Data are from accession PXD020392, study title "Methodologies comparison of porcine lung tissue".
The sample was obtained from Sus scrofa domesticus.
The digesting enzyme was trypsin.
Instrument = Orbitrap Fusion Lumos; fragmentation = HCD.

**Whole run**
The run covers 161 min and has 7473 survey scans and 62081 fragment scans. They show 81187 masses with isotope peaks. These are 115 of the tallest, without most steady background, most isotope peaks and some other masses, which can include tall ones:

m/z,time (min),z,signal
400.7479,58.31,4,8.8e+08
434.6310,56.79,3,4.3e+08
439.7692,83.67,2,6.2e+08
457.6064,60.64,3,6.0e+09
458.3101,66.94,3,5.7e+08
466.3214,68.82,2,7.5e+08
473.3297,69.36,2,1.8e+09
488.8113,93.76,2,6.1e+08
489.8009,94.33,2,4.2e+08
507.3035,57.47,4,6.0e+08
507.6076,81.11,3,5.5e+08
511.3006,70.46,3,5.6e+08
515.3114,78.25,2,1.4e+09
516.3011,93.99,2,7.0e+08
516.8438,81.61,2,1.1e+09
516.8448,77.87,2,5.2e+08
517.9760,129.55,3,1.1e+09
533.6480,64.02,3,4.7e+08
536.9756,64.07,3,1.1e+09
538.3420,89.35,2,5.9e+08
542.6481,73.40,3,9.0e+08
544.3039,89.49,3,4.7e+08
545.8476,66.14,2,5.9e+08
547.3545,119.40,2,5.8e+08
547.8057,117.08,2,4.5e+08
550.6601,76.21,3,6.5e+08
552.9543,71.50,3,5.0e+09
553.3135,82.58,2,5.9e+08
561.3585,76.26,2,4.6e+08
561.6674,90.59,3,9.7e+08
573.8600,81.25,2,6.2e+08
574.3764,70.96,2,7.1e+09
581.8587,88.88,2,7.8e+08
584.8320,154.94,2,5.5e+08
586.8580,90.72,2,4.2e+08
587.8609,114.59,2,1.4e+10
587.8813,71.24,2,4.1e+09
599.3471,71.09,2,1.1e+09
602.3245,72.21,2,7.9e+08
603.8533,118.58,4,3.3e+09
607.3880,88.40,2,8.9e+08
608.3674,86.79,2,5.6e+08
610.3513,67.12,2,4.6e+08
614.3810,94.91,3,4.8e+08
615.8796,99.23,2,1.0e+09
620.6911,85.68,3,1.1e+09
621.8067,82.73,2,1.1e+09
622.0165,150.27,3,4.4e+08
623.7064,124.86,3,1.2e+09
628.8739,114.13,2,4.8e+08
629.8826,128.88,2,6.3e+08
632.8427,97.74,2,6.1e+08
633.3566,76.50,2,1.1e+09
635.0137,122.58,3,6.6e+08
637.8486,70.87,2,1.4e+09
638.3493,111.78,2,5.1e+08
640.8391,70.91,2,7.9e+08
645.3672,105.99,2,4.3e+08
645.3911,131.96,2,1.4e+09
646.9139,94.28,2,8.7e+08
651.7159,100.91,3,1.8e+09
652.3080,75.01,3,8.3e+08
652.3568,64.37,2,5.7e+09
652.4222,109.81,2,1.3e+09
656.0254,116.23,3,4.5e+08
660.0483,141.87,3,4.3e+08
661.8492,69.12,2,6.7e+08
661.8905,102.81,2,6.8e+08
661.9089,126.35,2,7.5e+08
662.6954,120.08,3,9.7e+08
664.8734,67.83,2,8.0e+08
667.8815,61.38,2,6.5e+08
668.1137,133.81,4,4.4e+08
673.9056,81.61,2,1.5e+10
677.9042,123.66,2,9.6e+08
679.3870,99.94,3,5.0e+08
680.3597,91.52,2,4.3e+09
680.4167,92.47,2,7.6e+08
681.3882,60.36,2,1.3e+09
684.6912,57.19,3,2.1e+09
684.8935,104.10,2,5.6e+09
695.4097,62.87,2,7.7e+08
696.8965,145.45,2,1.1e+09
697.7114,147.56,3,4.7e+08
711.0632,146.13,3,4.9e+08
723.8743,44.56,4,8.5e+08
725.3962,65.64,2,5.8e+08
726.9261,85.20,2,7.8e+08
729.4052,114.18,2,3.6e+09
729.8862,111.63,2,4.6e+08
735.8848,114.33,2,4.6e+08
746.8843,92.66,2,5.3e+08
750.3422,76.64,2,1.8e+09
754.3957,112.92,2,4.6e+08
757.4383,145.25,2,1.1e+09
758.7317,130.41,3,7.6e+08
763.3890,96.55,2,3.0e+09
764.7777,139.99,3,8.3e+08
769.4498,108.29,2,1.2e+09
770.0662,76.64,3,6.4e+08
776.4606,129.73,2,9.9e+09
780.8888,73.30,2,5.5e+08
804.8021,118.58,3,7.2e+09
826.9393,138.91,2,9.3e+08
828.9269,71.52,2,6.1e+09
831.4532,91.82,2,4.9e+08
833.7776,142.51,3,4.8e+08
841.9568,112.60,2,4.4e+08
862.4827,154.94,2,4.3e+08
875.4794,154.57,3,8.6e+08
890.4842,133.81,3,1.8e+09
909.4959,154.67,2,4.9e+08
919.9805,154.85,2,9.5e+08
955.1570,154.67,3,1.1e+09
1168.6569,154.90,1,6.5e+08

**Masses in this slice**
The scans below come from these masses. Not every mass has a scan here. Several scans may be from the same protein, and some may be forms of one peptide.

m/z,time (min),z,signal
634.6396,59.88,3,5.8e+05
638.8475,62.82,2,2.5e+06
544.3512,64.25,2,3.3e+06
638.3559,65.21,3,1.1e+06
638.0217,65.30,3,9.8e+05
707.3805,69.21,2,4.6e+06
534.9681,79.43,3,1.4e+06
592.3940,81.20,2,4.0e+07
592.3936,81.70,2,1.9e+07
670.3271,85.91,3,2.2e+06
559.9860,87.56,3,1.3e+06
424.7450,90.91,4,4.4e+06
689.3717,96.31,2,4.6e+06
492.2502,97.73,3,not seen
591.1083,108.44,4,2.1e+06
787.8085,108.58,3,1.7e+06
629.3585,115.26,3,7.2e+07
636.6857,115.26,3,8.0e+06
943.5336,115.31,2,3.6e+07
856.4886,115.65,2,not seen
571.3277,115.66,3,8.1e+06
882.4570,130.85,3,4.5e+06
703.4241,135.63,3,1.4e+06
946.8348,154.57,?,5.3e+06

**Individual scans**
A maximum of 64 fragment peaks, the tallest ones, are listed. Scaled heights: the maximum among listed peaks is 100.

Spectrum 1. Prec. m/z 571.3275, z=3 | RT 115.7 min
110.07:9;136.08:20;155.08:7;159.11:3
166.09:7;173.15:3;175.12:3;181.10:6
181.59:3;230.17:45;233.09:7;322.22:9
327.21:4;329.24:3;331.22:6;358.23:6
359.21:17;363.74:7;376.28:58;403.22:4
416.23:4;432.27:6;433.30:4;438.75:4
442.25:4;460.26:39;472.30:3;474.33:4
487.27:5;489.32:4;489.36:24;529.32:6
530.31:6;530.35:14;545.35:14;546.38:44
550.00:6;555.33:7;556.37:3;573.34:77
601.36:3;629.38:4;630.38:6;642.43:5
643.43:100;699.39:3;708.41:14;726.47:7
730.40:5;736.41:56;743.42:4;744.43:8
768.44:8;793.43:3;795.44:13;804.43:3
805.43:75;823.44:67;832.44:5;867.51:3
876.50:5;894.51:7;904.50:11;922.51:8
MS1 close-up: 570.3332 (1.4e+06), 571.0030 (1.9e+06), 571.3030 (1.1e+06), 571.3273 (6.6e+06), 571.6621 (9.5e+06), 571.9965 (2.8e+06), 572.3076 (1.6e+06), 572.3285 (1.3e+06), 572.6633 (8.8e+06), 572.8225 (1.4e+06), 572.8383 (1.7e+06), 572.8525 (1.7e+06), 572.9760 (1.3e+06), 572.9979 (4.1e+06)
Proposed peptides:
1) [TMT6plex]-ETLYSVM[Oxidation]PGLK[TMT6plex] [99%]
Protein: Inter-alpha-trypsin inhibitor heavy chain H4 (ITIH4, P79263)
Annotated peaks: 376.28 y1 | 489.36 y2 | 546.38 y3 | 643.43 y4 | 322.22 y4^2+ | 359.21 b1 | 460.26 b2 | 573.34 b3 | 736.41 b4 | 823.44 b5 | 922.51 b6 | 726.47 y5-64 | 442.25 b2-18 | 555.33 b3-18 | 805.43 b5-18 | 904.50 b6-18 | 331.22 a1 | 432.27 a2 | 545.35 a3 | 708.41 a4 | 795.44 a5 | 894.51 a6 | 550.00 precursor-64^3+ | 155.08 int PG | 136.08 imm Y | 230.17 cleaved tag

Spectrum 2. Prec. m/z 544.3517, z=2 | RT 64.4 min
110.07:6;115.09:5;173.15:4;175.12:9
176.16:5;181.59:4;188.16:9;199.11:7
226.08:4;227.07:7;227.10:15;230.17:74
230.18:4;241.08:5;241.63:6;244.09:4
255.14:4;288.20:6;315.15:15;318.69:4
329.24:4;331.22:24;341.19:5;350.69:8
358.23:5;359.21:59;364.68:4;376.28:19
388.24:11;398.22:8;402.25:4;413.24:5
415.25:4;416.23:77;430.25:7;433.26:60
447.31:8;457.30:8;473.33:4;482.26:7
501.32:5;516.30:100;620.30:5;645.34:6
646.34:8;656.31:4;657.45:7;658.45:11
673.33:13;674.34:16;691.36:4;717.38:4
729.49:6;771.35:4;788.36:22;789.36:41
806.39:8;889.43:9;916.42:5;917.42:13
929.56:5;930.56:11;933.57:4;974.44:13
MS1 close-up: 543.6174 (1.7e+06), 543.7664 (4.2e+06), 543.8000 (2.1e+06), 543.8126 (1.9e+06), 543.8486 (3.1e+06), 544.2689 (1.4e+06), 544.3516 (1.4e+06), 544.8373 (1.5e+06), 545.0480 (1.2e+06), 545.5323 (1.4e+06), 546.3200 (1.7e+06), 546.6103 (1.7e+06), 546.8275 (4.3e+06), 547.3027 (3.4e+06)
Proposed peptides: not identified

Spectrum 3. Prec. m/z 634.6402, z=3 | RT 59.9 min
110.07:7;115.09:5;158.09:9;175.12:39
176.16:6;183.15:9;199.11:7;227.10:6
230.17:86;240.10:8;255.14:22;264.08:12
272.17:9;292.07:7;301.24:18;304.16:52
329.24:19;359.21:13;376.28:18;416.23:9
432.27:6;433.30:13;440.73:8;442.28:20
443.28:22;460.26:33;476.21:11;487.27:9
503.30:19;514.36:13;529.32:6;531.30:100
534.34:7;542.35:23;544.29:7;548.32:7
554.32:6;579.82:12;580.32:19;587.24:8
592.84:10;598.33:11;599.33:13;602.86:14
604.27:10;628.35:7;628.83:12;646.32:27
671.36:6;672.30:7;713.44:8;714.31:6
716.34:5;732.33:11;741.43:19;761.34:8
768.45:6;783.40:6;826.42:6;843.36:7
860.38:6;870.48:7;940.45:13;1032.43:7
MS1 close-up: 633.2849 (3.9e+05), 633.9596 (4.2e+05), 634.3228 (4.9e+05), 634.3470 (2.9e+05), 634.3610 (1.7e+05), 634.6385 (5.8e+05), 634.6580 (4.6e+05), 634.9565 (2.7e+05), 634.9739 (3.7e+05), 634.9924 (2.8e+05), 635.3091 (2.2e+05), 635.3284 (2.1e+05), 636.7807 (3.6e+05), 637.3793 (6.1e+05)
Proposed peptides:
1) [TMT6plex]-ETAPLEGDQQQGDER [99%]
Protein: Y-box binding protein 2 (YBX2, F1SFU0)
Annotated peaks: 175.12 y1 | 304.16 y2 | 476.21 y4 | 604.27 y5 | 732.33 y6 | 860.38 y7 | 1032.43 y9 | 359.21 b1 | 460.26 b2 | 531.30 b3 | 628.35 b4 | 741.43 b5 | 870.48 b6 | 158.09 y1-17 | 587.24 y5-17 | 843.36 y7-17 | 432.27 a2 | 503.30 a3 | 713.44 a5 | 230.17 cleaved tag

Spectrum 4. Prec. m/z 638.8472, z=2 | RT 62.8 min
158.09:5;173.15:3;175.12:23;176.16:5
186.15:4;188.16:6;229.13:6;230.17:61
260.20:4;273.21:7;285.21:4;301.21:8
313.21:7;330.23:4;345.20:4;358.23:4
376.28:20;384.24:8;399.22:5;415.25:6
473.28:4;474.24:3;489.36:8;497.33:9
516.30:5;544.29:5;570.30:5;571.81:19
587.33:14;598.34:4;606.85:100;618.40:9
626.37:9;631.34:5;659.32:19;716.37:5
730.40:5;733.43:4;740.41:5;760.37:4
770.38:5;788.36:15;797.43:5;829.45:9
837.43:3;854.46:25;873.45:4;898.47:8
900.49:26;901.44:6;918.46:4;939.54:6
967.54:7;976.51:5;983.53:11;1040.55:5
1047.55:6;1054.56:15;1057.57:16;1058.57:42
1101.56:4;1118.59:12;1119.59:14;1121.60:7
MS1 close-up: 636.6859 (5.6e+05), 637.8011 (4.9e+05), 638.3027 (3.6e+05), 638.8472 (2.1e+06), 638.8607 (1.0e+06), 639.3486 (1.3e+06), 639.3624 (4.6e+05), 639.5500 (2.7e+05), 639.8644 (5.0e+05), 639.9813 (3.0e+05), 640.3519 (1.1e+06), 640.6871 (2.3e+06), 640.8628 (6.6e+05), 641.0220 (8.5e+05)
Proposed peptides:
1) [TMT6plex]-M[Oxidation]ALENGGLAR [99%]
Protein: Inter-alpha-trypsin inhibitor heavy chain H4 (ITIH4, P79263)
Annotated peaks: 175.12 y1 | 473.28 y5 | 587.33 y6 | 716.37 y7 | 829.45 y8 | 900.49 y9 | 918.46 b7 | 158.09 y1-17 | 229.13 y2-17 | 570.30 y6-17 | 384.24 b2-64 | 497.33 b3-64 | 626.37 b4-64 | 740.41 b5-64 | 797.43 b6-64 | 854.46 b7-64 | 967.54 b8-64 | 606.85 precursor-64^2+ | 230.17 cleaved tag
Probable co-eluting peptide: [TMT6plex]-ANEDELK[TMT6plex]/2 at m/z 638.86, with 376.28 y1 | 415.25 b2 | 489.36 y2 | 544.29 b3 | 618.40 y3 | 659.32 b4 | 733.43 y4 | 788.36 b5 | 901.44 b6 | 976.51 y6

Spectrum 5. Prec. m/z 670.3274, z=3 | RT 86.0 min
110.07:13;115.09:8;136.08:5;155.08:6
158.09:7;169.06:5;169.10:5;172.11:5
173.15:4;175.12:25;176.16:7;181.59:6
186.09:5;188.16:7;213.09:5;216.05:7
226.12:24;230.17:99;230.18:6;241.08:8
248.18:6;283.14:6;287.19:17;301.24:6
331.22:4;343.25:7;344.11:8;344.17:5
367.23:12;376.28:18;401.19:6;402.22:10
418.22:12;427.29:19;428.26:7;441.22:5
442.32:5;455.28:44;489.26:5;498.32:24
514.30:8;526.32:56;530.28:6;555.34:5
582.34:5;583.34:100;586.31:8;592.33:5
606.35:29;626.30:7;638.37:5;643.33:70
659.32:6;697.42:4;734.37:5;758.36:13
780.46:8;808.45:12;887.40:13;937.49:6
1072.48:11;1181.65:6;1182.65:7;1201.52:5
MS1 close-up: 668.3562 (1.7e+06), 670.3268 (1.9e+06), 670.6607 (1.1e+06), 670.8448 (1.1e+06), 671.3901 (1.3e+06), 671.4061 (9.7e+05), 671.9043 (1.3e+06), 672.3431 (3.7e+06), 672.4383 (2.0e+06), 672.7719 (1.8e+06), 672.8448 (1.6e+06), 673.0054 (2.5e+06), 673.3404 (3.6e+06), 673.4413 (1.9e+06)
Proposed peptides:
1) [TMT6plex]-GPAAGPQEGQEDGPAGWR [99%]
Protein: MICAL like 2 (MICALL2, F1RIV6)
Annotated peaks: 175.12 y1 | 418.22 y3 | 489.26 y4 | 586.31 y5 | 643.33 y6 | 758.36 y7 | 887.40 y8 | 1072.48 y10 | 1201.52 y11 | 287.19 b1 | 455.28 b3 | 526.32 b4 | 583.34 b5 | 808.45 b7 | 937.49 b8 | 158.09 y1-17 | 344.17 y2-17 | 401.19 y3-17 | 626.30 y6-17 | 427.29 a3 | 498.32 a4 | 555.34 a5 | 780.46 a7 | 155.08 int GP | 169.10 int PA | 186.09 int GQ | 226.12 int PQ | 283.14 int GPQ | 230.17 cleaved tag

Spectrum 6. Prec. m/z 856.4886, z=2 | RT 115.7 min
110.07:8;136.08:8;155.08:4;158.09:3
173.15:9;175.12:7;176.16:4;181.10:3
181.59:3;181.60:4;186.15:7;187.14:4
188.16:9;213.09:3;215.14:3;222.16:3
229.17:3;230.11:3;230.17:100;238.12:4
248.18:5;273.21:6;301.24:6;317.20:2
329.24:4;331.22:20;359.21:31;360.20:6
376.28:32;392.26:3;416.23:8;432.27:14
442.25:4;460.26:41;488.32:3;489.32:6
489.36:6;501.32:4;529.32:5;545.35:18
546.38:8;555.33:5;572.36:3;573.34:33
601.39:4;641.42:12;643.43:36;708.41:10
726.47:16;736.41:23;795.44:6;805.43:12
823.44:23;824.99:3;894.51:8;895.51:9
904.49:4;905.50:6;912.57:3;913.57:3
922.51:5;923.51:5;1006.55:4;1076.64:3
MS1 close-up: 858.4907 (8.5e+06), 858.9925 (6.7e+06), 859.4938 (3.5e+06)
Same neutral mass as scan 1, in a different charge state and at about the same time. The peaks in common include that scan's b3, b4, b5, b6, y1, y2, y3 and y4.
Proposed peptides:
1) [TMT6plex]-ETLYSVM[Oxidation]PGLK[TMT6plex] [99%]
Protein: Inter-alpha-trypsin inhibitor heavy chain H4 (ITIH4, P79263)
Annotated peaks: 376.28 y1 | 489.36 y2 | 546.38 y3 | 643.43 y4 | 359.21 b1 | 460.26 b2 | 573.34 b3 | 736.41 b4 | 823.44 b5 | 922.51 b6 | 726.47 y5-64 | 912.57 y7-64 | 442.25 b2-18 | 555.33 b3-18 | 805.43 b5-18 | 904.49 b6-18 | 331.22 a1 | 432.27 a2 | 545.35 a3 | 708.41 a4 | 795.44 a5 | 894.51 a6 | 155.08 int PG | 187.14 int TL-28 | 215.14 int TL | 136.08 imm Y | 230.17 cleaved tag | 895.51 a6 iso1 | 913.57 y7-64 iso1 | 923.51 b6 iso1

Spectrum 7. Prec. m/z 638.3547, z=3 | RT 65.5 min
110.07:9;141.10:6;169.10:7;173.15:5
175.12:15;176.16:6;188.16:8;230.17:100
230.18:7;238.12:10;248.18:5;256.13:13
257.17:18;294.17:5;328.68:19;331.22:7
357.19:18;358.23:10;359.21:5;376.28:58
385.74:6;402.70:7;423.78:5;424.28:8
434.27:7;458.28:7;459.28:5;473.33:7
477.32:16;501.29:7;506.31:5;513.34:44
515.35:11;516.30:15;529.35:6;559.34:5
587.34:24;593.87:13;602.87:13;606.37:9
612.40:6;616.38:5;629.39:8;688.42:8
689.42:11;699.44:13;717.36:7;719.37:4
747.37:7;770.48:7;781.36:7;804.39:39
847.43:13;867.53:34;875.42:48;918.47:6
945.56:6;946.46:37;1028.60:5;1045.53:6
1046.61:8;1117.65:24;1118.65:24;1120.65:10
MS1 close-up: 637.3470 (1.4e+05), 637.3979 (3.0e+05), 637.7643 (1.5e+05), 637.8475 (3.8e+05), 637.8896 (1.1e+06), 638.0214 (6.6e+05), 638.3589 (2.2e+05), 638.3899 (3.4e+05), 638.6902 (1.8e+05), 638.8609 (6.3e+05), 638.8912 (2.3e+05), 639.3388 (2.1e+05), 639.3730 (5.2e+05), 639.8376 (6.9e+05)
Proposed peptides:
1) [TMT6plex]-QTGAC[Carbamidomethyl]GAAVPASVHK[TMT6plex] via the M+1 peak [99%]
Protein: Aminoacyl tRNA synthase complex-interacting multifunctional protein 2 (AIMP2, A0A8D0X0B6)
Annotated peaks: 376.28 y1 | 513.34 y2 | 257.17 y2^2+ | 612.40 y3 | 699.44 y4 | 770.48 y5 | 385.74 y5^2+ | 867.53 y6 | 434.27 y6^2+ | 358.23 b1 | 459.28 b2 | 516.30 b3 | 587.34 b4 | 747.37 b5 | 804.39 b6 | 875.42 b7 | 946.46 b8 | 1045.53 b9 | 559.34 a4 | 719.37 a5 | 847.43 a7 | 918.47 a8 | 141.10 int PA-28 | 169.10 int PA | 238.12 int PAS-18 | 256.13 int PAS | 110.07 imm H | 230.17 cleaved tag

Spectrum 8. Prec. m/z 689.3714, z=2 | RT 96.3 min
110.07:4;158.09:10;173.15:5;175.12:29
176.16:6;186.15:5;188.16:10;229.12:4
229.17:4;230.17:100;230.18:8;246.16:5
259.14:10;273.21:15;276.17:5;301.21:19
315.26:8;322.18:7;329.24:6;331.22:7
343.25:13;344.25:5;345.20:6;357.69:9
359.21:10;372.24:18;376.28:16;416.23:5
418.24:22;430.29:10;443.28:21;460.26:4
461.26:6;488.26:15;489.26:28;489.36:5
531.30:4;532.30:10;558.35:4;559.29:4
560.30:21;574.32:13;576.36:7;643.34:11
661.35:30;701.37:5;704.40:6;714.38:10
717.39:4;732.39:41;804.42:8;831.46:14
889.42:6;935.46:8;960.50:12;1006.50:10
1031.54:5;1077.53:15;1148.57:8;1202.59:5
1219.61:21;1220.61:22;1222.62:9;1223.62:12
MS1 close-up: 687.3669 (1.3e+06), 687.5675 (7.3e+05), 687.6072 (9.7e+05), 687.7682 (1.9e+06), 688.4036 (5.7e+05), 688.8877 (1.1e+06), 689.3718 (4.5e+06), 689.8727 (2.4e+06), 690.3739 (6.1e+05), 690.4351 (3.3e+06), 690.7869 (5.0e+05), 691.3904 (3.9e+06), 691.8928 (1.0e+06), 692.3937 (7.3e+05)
Proposed peptides:
1) [TMT6plex]-AAAMSAVEAATR [99%]
Protein: Pyrroline-5-carboxylate reductase (PYCR3, A0A8D0PAM0)
Annotated peaks: 175.12 y1 | 276.17 y2 | 418.24 y4 | 717.39 y7 | 804.42 y8 | 935.46 y9 | 1006.50 y10 | 1077.53 y11 | 301.21 b1 | 372.24 b2 | 443.28 b3 | 574.32 b4 | 661.35 b5 | 732.39 b6 | 831.46 b7 | 960.50 b8 | 1031.54 b9 | 158.09 y1-17 | 259.14 y2-17 | 643.34 b5-18 | 714.38 b6-18 | 273.21 a1 | 344.25 a2 | 704.40 a6 | 229.12 int VE | 230.17 cleaved tag

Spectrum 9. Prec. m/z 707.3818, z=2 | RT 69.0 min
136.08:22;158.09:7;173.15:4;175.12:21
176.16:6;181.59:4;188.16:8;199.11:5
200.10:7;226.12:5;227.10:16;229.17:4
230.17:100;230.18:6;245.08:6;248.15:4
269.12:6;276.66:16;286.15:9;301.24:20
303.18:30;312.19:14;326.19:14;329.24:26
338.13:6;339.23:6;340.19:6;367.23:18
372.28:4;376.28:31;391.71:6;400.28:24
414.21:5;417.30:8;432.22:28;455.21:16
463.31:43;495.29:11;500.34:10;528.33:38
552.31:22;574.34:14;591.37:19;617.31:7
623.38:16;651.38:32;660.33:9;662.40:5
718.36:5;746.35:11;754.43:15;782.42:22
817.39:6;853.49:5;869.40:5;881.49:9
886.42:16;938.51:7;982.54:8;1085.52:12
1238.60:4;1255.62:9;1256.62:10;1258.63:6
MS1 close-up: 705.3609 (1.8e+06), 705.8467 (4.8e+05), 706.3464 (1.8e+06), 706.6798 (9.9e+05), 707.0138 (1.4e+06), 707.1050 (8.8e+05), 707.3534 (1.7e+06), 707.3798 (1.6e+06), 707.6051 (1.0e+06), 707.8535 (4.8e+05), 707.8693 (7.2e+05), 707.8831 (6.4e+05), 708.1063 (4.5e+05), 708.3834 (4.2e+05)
Proposed peptides:
1) [TMT6plex]-VAQPELDEQR [99%]
Protein: DDRGK domain-containing protein 1 (DDRGK1, A0A8D0ZYH0)
Annotated peaks: 175.12 y1 | 303.18 y2 | 432.22 y3 | 660.33 y5 | 886.42 y7 | 1085.52 y9 | 329.24 b1 | 400.28 b2 | 528.33 b3 | 754.43 b5 | 982.54 b7 | 158.09 y1-17 | 286.15 y2-17 | 414.21 y3-18 | 869.40 y7-17 | 301.24 a1 | 372.28 a2 | 500.34 a3 | 340.19 int PEL | 455.21 int PELD | 230.17 cleaved tag
Probable co-eluting peptide: [TMT6plex]-SGENEAYQM[Oxidation]GDVSQK[TMT6plex]/3 at m/z 706.35, with 376.28 y1 | 591.37 y3 | 617.31 b4 | 746.35 b5 | 817.39 b6

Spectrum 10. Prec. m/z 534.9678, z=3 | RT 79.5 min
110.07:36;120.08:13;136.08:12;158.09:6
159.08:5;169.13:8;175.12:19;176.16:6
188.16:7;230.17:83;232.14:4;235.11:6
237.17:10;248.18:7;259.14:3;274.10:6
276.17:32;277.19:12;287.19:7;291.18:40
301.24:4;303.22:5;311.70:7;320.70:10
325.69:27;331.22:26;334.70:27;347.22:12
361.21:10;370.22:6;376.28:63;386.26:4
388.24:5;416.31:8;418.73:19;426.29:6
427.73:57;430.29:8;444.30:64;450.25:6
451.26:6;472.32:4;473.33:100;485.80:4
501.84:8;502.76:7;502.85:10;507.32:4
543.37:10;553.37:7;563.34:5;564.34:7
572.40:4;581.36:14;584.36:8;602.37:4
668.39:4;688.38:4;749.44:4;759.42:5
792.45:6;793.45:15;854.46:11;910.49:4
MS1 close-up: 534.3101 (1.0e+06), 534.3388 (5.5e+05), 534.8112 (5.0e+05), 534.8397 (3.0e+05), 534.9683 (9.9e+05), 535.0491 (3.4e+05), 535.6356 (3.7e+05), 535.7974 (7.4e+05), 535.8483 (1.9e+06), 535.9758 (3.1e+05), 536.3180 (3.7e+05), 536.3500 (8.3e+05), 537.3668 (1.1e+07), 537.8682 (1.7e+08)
Proposed peptides:
1) [TMT6plex]-TLHSADFEPK[TMT6plex] [99%]
Protein: Ig-like domain-containing protein (A0A8W4FCP5)
Annotated peaks: 376.28 y1 | 473.33 y2 | 237.17 y2^2+ | 602.37 y3 | 749.44 y4 | 331.22 b1 | 444.30 b2 | 581.36 b3 | 291.18 b3^2+ | 668.39 b4 | 334.70 b4^2+ | 370.22 b5^2+ | 854.46 b6 | 427.73 b6^2+ | 584.36 y3-18 | 502.76 y7-18^2+ | 426.29 b2-18 | 325.69 b4-18^2+ | 361.21 b5-18^2+ | 418.73 b6-18^2+ | 303.22 a1 | 416.31 a2 | 553.37 a3 | 159.08 int SA | 274.10 int SAD | 110.07 imm H | 120.08 imm F | 230.17 cleaved tag

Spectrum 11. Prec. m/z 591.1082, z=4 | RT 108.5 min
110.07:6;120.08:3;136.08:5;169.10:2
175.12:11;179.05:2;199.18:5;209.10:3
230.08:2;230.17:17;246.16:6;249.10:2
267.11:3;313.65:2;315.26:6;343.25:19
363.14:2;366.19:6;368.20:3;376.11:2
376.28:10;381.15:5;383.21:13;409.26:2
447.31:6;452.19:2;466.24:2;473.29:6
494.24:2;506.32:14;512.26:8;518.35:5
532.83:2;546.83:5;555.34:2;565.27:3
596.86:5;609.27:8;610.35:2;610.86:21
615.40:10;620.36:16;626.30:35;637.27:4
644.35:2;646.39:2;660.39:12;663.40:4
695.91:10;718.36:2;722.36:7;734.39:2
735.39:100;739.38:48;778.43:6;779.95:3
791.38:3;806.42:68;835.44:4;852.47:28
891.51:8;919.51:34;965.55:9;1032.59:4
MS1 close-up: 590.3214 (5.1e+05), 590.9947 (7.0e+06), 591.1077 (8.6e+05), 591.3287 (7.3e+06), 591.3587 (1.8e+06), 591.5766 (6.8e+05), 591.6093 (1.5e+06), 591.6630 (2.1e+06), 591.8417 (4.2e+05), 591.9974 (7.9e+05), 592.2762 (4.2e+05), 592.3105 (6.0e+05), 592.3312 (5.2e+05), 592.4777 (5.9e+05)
Proposed peptides:
1) [TMT6plex]-K[TMT6plex]TEQFQVAVSVAPAAK[TMT6plex] [90%]
Protein: Inter-alpha-trypsin inhibitor heavy chain H4 (ITIH4, P79263)
Annotated peaks: 376.28 y1 | 447.31 y2 | 518.35 y3 | 615.40 y4 | 409.26 b3^2+ | 473.29 b4^2+ | 546.83 b5^2+ | 610.86 b6^2+ | 660.39 b7^2+ | 695.91 b8^2+ | 779.95 b10-18^2+ | 120.08 imm F | 230.17 cleaved tag
Probable co-eluting peptide: [TMT6plex]-IYNDALIINEHAR/3 at m/z 591.00, with 175.12 y1 | 246.16 y2 | 383.21 y3 | 506.32 b2 | 512.26 y4 | 620.36 b3 | 626.30 y5 | 735.39 b4 | 739.38 y6 | 806.42 b5 | 852.47 y7 | 919.51 b6 | 965.55 y8 | 1032.59 b7

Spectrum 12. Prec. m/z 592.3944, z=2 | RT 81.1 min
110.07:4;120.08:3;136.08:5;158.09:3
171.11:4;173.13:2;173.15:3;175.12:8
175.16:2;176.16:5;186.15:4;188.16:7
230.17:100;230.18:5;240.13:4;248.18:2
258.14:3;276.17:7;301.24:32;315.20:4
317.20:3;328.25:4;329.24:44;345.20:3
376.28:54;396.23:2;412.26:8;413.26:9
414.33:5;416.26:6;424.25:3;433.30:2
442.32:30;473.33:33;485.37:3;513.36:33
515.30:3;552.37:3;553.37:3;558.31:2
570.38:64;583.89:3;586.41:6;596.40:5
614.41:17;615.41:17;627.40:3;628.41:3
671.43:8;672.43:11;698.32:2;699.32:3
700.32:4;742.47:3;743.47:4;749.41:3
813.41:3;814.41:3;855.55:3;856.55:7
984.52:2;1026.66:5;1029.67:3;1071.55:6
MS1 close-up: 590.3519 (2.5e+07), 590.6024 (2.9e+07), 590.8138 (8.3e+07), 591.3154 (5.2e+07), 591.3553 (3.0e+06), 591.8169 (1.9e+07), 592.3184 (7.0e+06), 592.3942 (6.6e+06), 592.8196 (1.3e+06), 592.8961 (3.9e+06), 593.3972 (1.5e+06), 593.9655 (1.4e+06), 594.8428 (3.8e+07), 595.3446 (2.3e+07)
Proposed peptides:
1) [TMT6plex]-VLATPPK[TMT6plex] [99%]
Protein: RPTOR independent companion of MTOR, complex 2 (RICTOR, A0A0B8S019)
Annotated peaks: 376.28 y1 | 473.33 y2 | 570.38 y3 | 671.43 y4 | 742.47 y5 | 855.55 y6 | 329.24 b1 | 442.32 b2 | 513.36 b3 | 614.41 b4 | 552.37 y3-18 | 596.40 b4-18 | 301.24 a1 | 414.33 a2 | 485.37 a3 | 586.41 a4 | 230.17 cleaved tag

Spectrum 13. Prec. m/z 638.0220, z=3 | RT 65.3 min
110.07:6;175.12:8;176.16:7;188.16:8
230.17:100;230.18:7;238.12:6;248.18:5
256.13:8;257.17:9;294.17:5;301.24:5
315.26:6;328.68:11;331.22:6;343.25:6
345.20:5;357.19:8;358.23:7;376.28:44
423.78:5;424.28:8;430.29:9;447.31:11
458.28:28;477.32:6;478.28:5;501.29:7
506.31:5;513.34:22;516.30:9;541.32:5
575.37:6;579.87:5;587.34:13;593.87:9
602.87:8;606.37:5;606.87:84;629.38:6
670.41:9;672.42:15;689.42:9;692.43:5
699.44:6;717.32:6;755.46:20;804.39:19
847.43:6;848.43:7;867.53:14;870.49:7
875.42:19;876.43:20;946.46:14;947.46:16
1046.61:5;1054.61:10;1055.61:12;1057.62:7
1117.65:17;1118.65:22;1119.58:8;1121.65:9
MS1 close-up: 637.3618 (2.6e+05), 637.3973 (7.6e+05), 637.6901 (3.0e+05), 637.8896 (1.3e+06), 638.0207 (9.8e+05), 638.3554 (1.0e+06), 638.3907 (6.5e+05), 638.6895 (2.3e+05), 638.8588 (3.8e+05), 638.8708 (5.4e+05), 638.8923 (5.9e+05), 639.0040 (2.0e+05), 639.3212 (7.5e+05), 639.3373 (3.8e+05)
Proposed peptides:
1) [TMT6plex]-QTGAC[Carbamidomethyl]GAAVPASVHK[TMT6plex] [99%]
Protein: Aminoacyl tRNA synthase complex-interacting multifunctional protein 2 (AIMP2, A0A8D0X0B6)
Annotated peaks: 376.28 y1 | 513.34 y2 | 257.17 y2^2+ | 699.44 y4 | 867.53 y6 | 358.23 b1 | 516.30 b3 | 587.34 b4 | 804.39 b6 | 875.42 b7 | 946.46 b8 | 847.43 a7 | 238.12 int PAS-18 | 256.13 int PAS | 110.07 imm H | 230.17 cleaved tag | 876.43 b7 iso1 | 947.46 b8 iso1

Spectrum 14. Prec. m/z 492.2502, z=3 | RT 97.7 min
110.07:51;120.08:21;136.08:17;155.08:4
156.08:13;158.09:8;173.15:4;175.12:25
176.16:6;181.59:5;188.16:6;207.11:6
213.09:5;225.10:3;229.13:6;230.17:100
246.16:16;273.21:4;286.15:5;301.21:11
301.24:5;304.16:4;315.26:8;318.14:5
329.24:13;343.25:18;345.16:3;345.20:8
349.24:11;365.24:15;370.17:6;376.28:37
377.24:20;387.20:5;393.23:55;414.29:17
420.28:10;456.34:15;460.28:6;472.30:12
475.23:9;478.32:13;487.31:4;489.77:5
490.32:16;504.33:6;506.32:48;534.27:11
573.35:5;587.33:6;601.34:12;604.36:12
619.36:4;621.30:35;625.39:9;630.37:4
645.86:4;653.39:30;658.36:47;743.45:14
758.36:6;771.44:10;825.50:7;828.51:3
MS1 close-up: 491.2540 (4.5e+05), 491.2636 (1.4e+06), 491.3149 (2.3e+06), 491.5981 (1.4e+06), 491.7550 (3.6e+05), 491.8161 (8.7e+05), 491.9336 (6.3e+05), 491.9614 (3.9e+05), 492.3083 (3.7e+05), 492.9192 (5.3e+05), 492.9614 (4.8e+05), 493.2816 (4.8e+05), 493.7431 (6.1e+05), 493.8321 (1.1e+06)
Proposed peptides:
1) [TMT6plex]-YIFHSFM[Oxidation]ER [95%]
Protein: Inter-alpha-trypsin inhibitor heavy chain H4 (ITIH4, P79263)
Annotated peaks: 175.12 y1 | 304.16 y2 | 393.23 b1 | 506.32 b2 | 653.39 b3 | 158.09 y1-17 | 286.15 y2-18 | 387.20 y3-64 | 534.27 y4-64 | 621.30 y5-64 | 758.36 y6-64 | 365.24 a1 | 478.32 a2 | 625.39 a3 | 110.07 imm H | 120.08 imm F | 136.08 imm Y | 230.17 cleaved tag

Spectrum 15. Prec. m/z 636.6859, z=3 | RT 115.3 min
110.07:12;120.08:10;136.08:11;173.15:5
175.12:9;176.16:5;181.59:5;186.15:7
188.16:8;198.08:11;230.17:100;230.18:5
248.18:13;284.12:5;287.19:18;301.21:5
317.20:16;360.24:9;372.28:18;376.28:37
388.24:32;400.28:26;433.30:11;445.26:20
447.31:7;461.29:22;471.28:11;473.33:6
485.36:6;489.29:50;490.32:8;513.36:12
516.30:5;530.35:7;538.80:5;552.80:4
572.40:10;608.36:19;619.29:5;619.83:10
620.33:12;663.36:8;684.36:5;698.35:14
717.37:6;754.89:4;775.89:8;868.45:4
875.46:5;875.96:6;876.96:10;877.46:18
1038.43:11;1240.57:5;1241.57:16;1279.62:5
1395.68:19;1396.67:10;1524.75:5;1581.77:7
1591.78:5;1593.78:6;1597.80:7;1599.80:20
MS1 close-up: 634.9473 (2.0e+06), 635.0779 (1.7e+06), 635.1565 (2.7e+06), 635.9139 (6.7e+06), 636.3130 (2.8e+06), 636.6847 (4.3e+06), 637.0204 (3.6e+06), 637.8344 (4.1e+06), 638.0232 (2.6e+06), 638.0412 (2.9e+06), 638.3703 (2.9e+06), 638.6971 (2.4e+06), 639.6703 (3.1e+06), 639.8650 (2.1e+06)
Proposed peptides:
1) [TMT6plex]-GLLPASAENVEEAK[TMT6plex] plus a sodium ion in place of a proton (+21.982 Da), site not determined [35%]
2) other [65%]
Protein: a variant or close relative of Inter-alpha-trypsin inhibitor heavy chain H4 (ITIH4, P79263), if the peptide is right
Annotated peaks: 376.28 y1 | 447.31 y2 | 1395.68 y11 | 698.35 y11^2+ | 754.89 y12^2+ | 287.19 b1 | 400.28 b2 | 513.36 b3 | 372.28 a2 | 485.36 a3 | 230.17 cleaved tag

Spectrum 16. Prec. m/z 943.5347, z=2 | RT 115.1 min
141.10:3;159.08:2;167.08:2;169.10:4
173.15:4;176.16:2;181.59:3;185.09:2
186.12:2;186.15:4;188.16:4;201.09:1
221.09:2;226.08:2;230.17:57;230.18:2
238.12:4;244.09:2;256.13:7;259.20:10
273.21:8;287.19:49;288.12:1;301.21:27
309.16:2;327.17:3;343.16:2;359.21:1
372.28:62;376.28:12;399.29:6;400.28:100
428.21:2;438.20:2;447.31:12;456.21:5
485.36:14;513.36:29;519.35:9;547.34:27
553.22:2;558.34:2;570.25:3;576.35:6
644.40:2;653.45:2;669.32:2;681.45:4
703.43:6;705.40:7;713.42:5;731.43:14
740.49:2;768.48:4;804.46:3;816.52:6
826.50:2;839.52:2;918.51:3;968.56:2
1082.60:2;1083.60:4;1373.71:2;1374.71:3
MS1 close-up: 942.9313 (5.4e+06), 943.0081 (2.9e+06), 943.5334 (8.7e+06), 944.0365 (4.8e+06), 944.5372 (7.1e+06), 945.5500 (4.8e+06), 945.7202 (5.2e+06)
Proposed peptides:
1) [TMT6plex]-GLLPASAENVEEAK[TMT6plex] [99%]
Protein: a variant or close relative of Inter-alpha-trypsin inhibitor heavy chain H4 (ITIH4, P79263)
Annotated peaks: 376.28 y1 | 447.31 y2 | 576.35 y3 | 705.40 y4 | 804.46 y5 | 918.51 y6 | 1373.71 y11 | 287.19 b1 | 400.28 b2 | 513.36 b3 | 681.45 b5 | 768.48 b6 | 839.52 b7 | 968.56 b8 | 1082.60 b9 | 558.34 y3-18 | 259.20 a1 | 372.28 a2 | 485.36 a3 | 653.45 a5 | 740.49 a6 | 141.10 int PA-28 | 159.08 int AS | 169.10 int PA | 201.09 int AE | 226.08 int EN-18 | 238.12 int PAS-18 | 244.09 int EN | 256.13 int PAS | 288.12 int SAE | 327.17 int PASA | 343.16 int ENV | 456.21 int PASAE | 570.25 int PASAEN | 230.17 cleaved tag | 1374.71 y11 iso1

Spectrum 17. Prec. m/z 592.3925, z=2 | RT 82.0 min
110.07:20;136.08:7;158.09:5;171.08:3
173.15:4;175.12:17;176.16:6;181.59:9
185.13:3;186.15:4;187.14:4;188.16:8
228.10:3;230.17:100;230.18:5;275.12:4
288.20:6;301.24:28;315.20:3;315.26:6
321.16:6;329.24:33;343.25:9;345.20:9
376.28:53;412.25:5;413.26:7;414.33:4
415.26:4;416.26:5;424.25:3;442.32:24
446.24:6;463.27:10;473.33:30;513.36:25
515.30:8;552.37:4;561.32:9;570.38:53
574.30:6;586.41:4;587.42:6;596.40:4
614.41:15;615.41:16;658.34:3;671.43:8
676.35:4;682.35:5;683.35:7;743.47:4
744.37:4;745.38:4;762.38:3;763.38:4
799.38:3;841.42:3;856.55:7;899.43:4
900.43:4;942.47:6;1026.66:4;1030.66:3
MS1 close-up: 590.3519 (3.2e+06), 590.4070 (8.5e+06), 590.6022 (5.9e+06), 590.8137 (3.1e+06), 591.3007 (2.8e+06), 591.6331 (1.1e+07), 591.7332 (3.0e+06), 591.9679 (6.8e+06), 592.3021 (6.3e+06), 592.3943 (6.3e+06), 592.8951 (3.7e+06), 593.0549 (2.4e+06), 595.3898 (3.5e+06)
Same precursor as scan 12. Recurring here: that scan's b1, b2, b3, b4, y1, y2, y3 and y4.
Proposed peptides:
1) [TMT6plex]-VLATPPK[TMT6plex] [99%]
Protein: RPTOR independent companion of MTOR, complex 2 (RICTOR, A0A0B8S019)
Annotated peaks: 376.28 y1 | 473.33 y2 | 570.38 y3 | 671.43 y4 | 329.24 b1 | 442.32 b2 | 513.36 b3 | 614.41 b4 | 552.37 y3-18 | 596.40 b4-18 | 301.24 a1 | 414.33 a2 | 586.41 a4 | 185.13 int LA | 230.17 cleaved tag

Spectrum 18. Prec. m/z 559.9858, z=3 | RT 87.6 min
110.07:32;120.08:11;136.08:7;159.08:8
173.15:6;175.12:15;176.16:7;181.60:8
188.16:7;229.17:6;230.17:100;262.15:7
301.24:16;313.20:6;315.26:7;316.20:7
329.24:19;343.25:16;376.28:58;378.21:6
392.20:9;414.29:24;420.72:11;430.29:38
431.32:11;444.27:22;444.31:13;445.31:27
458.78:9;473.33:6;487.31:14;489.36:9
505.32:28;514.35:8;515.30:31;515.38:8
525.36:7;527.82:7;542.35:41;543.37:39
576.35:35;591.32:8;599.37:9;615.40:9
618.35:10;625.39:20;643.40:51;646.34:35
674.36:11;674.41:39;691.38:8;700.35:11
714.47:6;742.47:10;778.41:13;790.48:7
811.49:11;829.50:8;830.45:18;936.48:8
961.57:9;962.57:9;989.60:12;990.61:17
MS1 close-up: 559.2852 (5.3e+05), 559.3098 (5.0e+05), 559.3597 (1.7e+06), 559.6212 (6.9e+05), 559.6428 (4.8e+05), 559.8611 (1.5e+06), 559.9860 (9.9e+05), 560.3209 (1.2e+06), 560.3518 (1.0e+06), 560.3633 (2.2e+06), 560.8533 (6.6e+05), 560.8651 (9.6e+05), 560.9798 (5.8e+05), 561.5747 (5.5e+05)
Proposed peptides:
1) [TMT6plex]-LAQTVSASDAEK[TMT6plex] [99%]
Protein: Inter-alpha-trypsin inhibitor heavy chain H4 (ITIH4, P79263)
Annotated peaks: 376.28 y1 | 505.32 y2 | 576.35 y3 | 691.38 y4 | 778.41 y5 | 936.48 y7 | 343.25 b1 | 414.29 b2 | 542.35 b3 | 643.40 b4 | 742.47 b5 | 829.50 b6 | 487.31 y2-18 | 674.36 y4-17 | 625.39 b4-18 | 811.49 b6-18 | 315.26 a1 | 514.35 a3 | 615.40 a4 | 714.47 a5 | 230.17 cleaved tag

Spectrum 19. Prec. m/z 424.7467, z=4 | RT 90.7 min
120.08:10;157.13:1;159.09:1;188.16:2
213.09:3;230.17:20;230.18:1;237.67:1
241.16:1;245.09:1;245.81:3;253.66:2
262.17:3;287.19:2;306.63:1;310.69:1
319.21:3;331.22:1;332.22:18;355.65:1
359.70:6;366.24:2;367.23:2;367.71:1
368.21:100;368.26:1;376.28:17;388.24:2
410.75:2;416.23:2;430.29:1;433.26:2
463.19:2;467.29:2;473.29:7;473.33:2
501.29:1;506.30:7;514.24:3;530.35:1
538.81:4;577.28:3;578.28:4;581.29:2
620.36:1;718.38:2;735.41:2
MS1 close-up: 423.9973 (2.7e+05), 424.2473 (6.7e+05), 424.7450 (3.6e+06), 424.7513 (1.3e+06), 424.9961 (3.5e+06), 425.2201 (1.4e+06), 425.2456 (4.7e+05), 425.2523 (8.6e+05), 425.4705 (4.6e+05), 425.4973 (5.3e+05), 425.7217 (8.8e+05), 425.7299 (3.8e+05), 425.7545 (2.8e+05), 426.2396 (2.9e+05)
Proposed peptides:
1) [TMT6plex]-HRPDLINFNALR via the M+1 peak [90%]
Protein: MICAL like 2 (MICALL2, F1RIV6)
Annotated peaks: 367.23 b1 | 262.17 b2^2+ | 310.69 b3^2+ | 735.41 b4 | 368.21 b4^2+ | 245.81 b4^3+ | 506.30 b2-17 | 253.66 b2-17^2+ | 718.38 b4-17 | 359.70 b4-17^2+ | 416.23 b5-17^2+ | 213.09 int PD | 120.08 imm F | 230.17 cleaved tag

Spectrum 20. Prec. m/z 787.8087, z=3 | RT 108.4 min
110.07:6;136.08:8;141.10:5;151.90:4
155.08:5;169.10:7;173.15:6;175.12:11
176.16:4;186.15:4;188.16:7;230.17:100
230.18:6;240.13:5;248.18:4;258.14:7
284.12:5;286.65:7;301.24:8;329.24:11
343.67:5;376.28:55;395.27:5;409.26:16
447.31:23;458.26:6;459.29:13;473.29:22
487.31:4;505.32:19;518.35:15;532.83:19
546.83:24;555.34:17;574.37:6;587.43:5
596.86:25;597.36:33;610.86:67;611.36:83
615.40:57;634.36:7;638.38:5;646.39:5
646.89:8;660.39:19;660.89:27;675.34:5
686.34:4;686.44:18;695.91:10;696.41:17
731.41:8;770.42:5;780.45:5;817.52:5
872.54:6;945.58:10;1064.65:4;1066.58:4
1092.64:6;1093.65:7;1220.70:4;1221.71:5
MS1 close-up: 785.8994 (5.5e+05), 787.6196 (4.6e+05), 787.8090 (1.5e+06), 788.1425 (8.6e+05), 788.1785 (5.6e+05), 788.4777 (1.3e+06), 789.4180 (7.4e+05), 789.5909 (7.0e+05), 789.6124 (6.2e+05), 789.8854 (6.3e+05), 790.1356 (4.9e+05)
The same neutral mass as scan 11, in a different charge state and at about the same time. The peaks in common include that scan's b5^2+, b6^2+, b7^2+, b8^2+, y1, y2, y3 and y4.
Proposed peptides:
1) [TMT6plex]-K[TMT6plex]TEQFQVAVSVAPAAK[TMT6plex] [99%]
Protein: Inter-alpha-trypsin inhibitor heavy chain H4 (ITIH4, P79263)
Annotated peaks: 376.28 y1 | 447.31 y2 | 518.35 y3 | 615.40 y4 | 686.44 y5 | 872.54 y7 | 587.43 b1 | 817.52 b3 | 409.26 b3^2+ | 945.58 b4 | 473.29 b4^2+ | 1092.64 b5 | 546.83 b5^2+ | 1220.70 b6 | 610.86 b6^2+ | 660.39 b7^2+ | 695.91 b8^2+ | 1064.65 a5 | 240.13 int APA | 258.14 int AVS | 230.17 cleaved tag | 611.36 b6^2+ iso1 | 660.89 b7^2+ iso1 | 1093.65 b5 iso1 | 1221.71 b6 iso1

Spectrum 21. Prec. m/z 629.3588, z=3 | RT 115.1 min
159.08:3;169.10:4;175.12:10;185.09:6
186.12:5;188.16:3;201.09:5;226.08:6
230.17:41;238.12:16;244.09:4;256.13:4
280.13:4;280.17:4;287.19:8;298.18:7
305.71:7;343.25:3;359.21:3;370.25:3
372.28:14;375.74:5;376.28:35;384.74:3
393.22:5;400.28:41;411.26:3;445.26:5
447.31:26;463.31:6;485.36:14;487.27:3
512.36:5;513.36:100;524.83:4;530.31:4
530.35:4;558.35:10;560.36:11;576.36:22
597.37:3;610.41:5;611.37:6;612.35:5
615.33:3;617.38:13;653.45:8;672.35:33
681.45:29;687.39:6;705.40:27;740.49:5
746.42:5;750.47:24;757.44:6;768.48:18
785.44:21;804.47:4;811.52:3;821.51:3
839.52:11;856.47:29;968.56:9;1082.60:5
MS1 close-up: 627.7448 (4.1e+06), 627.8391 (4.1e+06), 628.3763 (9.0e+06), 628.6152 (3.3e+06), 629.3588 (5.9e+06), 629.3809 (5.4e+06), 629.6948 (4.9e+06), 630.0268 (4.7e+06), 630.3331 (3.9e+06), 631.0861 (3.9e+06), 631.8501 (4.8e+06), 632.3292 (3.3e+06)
Same neutral mass as scan 16, in a different charge state and at about the same time. Shared peaks include scan 16's b7, b8, b9, y1, y2, y3, y4 and y5.
Proposed peptides:
1) [TMT6plex]-GLLPASAENVEEAK[TMT6plex] [99%]
Protein: a variant or close relative of Inter-alpha-trypsin inhibitor heavy chain H4 (ITIH4, P79263)
Annotated peaks: 376.28 y1 | 447.31 y2 | 576.36 y3 | 705.40 y4 | 804.47 y5 | 287.19 b1 | 400.28 b2 | 513.36 b3 | 610.41 b4 | 681.45 b5 | 768.48 b6 | 839.52 b7 | 968.56 b8 | 1082.60 b9 | 558.35 y3-18 | 280.17 y3-17^2+ | 687.39 y4-18 | 750.47 b6-18 | 821.51 b7-18 | 372.28 a2 | 485.36 a3 | 653.45 a5 | 740.49 a6 | 811.52 a7 | 159.08 int AS | 169.10 int PA | 201.09 int AE | 226.08 int EN-18 | 238.12 int PAS-18 | 244.09 int EN | 256.13 int PAS | 230.17 cleaved tag
Probable co-eluting peptide: [TMT6plex]-EAGAGGLAIAVEGPSK[TMT6plex]/3 at m/z 629.03, with 463.31 y2 | 487.27 b3 | 560.36 y3 | 615.33 b5 | 617.38 y4 | 672.35 b6 | 746.42 y5 | 785.44 b7 | 856.47 b8

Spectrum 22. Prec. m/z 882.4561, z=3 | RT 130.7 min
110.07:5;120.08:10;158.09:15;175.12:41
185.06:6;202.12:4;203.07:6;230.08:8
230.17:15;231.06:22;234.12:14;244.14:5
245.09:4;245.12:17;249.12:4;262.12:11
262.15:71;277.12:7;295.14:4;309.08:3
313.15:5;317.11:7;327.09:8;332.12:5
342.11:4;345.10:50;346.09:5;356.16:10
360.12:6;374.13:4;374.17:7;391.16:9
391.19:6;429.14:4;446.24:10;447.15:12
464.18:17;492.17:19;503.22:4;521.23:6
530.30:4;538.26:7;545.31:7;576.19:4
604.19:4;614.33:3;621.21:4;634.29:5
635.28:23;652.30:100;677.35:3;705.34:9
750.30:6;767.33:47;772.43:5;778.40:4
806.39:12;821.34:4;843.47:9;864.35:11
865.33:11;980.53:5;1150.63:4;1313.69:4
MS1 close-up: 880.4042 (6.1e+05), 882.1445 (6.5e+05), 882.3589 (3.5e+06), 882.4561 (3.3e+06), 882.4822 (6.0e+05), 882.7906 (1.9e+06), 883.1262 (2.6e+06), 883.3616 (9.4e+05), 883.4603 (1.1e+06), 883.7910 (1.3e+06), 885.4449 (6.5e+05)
Proposed peptides:
1) [TMT6plex]-TDVC[Carbamidomethyl]TPGGTTIYGLHALEQGGLR [99%]
Protein: Pyrroline-5-carboxylate reductase (PYCR3, A0A8D0PAM0)
Annotated peaks: 175.12 y1 | 530.30 y5 | 772.43 y7 | 843.47 y8 | 980.53 y9 | 1150.63 y11 | 1313.69 y12 | 446.24 b2 | 545.31 b3 | 705.34 b4 | 806.39 b5 | 158.09 y1-17 | 677.35 a4 | 778.40 a5 | 110.07 imm H | 230.17 cleaved tag

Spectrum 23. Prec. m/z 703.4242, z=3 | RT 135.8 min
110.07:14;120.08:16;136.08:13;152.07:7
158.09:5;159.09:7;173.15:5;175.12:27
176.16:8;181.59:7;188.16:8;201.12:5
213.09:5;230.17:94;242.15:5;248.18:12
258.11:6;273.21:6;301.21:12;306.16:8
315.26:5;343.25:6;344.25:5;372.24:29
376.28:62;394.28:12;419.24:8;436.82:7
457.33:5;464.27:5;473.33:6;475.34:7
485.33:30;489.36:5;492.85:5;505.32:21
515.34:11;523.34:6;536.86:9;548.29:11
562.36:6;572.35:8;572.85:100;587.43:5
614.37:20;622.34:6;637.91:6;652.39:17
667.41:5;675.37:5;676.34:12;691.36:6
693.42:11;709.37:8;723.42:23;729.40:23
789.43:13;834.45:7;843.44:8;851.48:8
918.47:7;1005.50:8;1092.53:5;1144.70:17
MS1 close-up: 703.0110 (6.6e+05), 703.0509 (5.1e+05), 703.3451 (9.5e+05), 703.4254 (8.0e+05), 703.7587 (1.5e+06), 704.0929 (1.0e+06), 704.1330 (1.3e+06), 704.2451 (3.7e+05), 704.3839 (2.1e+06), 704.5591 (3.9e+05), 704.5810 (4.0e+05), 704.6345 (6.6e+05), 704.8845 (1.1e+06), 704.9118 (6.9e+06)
Proposed peptides:
1) [TMT6plex]-K[TMT6plex]ISLEDIQAFEK[TMT6plex] [99%]
Protein: DnaJ homolog subfamily C member 9 (DNAJC9, A0A4X1T687)
Annotated peaks: 376.28 y1 | 505.32 y2 | 652.39 y3 | 723.42 y4 | 851.48 y5 | 587.43 b1 | 394.28 b3^2+ | 515.34 b5^2+ | 1144.70 b6 | 572.85 b6^2+ | 693.42 b8^2+ | 834.45 y5-17 | 120.08 imm F | 230.17 cleaved tag

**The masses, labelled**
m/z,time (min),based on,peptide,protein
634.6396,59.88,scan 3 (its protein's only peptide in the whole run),[TMT6plex]-ETAPLEGDQQQGDER,YBX2 (rests on one peptide)
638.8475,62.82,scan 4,[TMT6plex]-M[Oxidation]ALENGGLAR,ITIH4
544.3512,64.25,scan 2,unassigned,-
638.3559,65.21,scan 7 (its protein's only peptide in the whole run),[TMT6plex]-QTGAC[Carbamidomethyl]GAAVPASVHK[TMT6plex] via the M+1 peak,AIMP2 (rests on one peptide)
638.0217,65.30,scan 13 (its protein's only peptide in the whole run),[TMT6plex]-QTGAC[Carbamidomethyl]GAAVPASVHK[TMT6plex],AIMP2 (rests on one peptide)
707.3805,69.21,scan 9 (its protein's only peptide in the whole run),[TMT6plex]-VAQPELDEQR,DDRGK1 (rests on one peptide)
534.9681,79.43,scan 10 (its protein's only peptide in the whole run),[TMT6plex]-TLHSADFEPK[TMT6plex],Ig-like domain-containing protein (A0A8W4FCP5) (rests on one peptide)
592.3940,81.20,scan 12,[TMT6plex]-VLATPPK[TMT6plex],RICTOR
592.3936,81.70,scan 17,[TMT6plex]-VLATPPK[TMT6plex],RICTOR
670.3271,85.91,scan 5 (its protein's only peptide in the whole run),[TMT6plex]-GPAAGPQEGQEDGPAGWR,MICALL2 (rests on one peptide)
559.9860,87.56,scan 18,[TMT6plex]-LAQTVSASDAEK[TMT6plex],ITIH4
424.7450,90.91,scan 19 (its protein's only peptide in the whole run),[TMT6plex]-HRPDLINFNALR via the M+1 peak,MICALL2 (rests on one peptide)
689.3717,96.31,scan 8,[TMT6plex]-AAAMSAVEAATR,PYCR3
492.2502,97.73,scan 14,[TMT6plex]-YIFHSFM[Oxidation]ER,ITIH4
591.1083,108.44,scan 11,[TMT6plex]-K[TMT6plex]TEQFQVAVSVAPAAK[TMT6plex],ITIH4
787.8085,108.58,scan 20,[TMT6plex]-K[TMT6plex]TEQFQVAVSVAPAAK[TMT6plex],ITIH4
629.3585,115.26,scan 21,[TMT6plex]-GLLPASAENVEEAK[TMT6plex],a variant or close relative of ITIH4
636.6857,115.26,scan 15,"[TMT6plex]-GLLPASAENVEEAK[TMT6plex] plus a sodium ion in place of a proton (+21.982 Da), site not determined (only a guess)","a variant or close relative of ITIH4, if the peptide is right"
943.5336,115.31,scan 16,[TMT6plex]-GLLPASAENVEEAK[TMT6plex],a variant or close relative of ITIH4
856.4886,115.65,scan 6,[TMT6plex]-ETLYSVM[Oxidation]PGLK[TMT6plex],ITIH4
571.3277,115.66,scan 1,[TMT6plex]-ETLYSVM[Oxidation]PGLK[TMT6plex],ITIH4
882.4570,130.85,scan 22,[TMT6plex]-TDVC[Carbamidomethyl]TPGGTTIYGLHALEQGGLR,PYCR3
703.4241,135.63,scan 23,[TMT6plex]-K[TMT6plex]ISLEDIQAFEK[TMT6plex],DNAJC9
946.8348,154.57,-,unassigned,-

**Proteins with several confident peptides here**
- Scans 1, 4, 6, 11, 14, 16, 18, 20 and 21: 6 peptides of Inter-alpha-trypsin inhibitor heavy chain H4 (ITIH4, P79263) or of its close relatives. Scan 15 may belong here too.
- Scans 5 and 19: 2 peptides of MICAL like 2 (MICALL2, F1RIV6). These scans cover residues 43-54 and 553-570 of its 887 residues.
- Scans 8 and 22: 2 peptides of Pyrroline-5-carboxylate reductase (PYCR3, A0A8D0PAM0). These scans cover residues 238-272 of its 279 residues.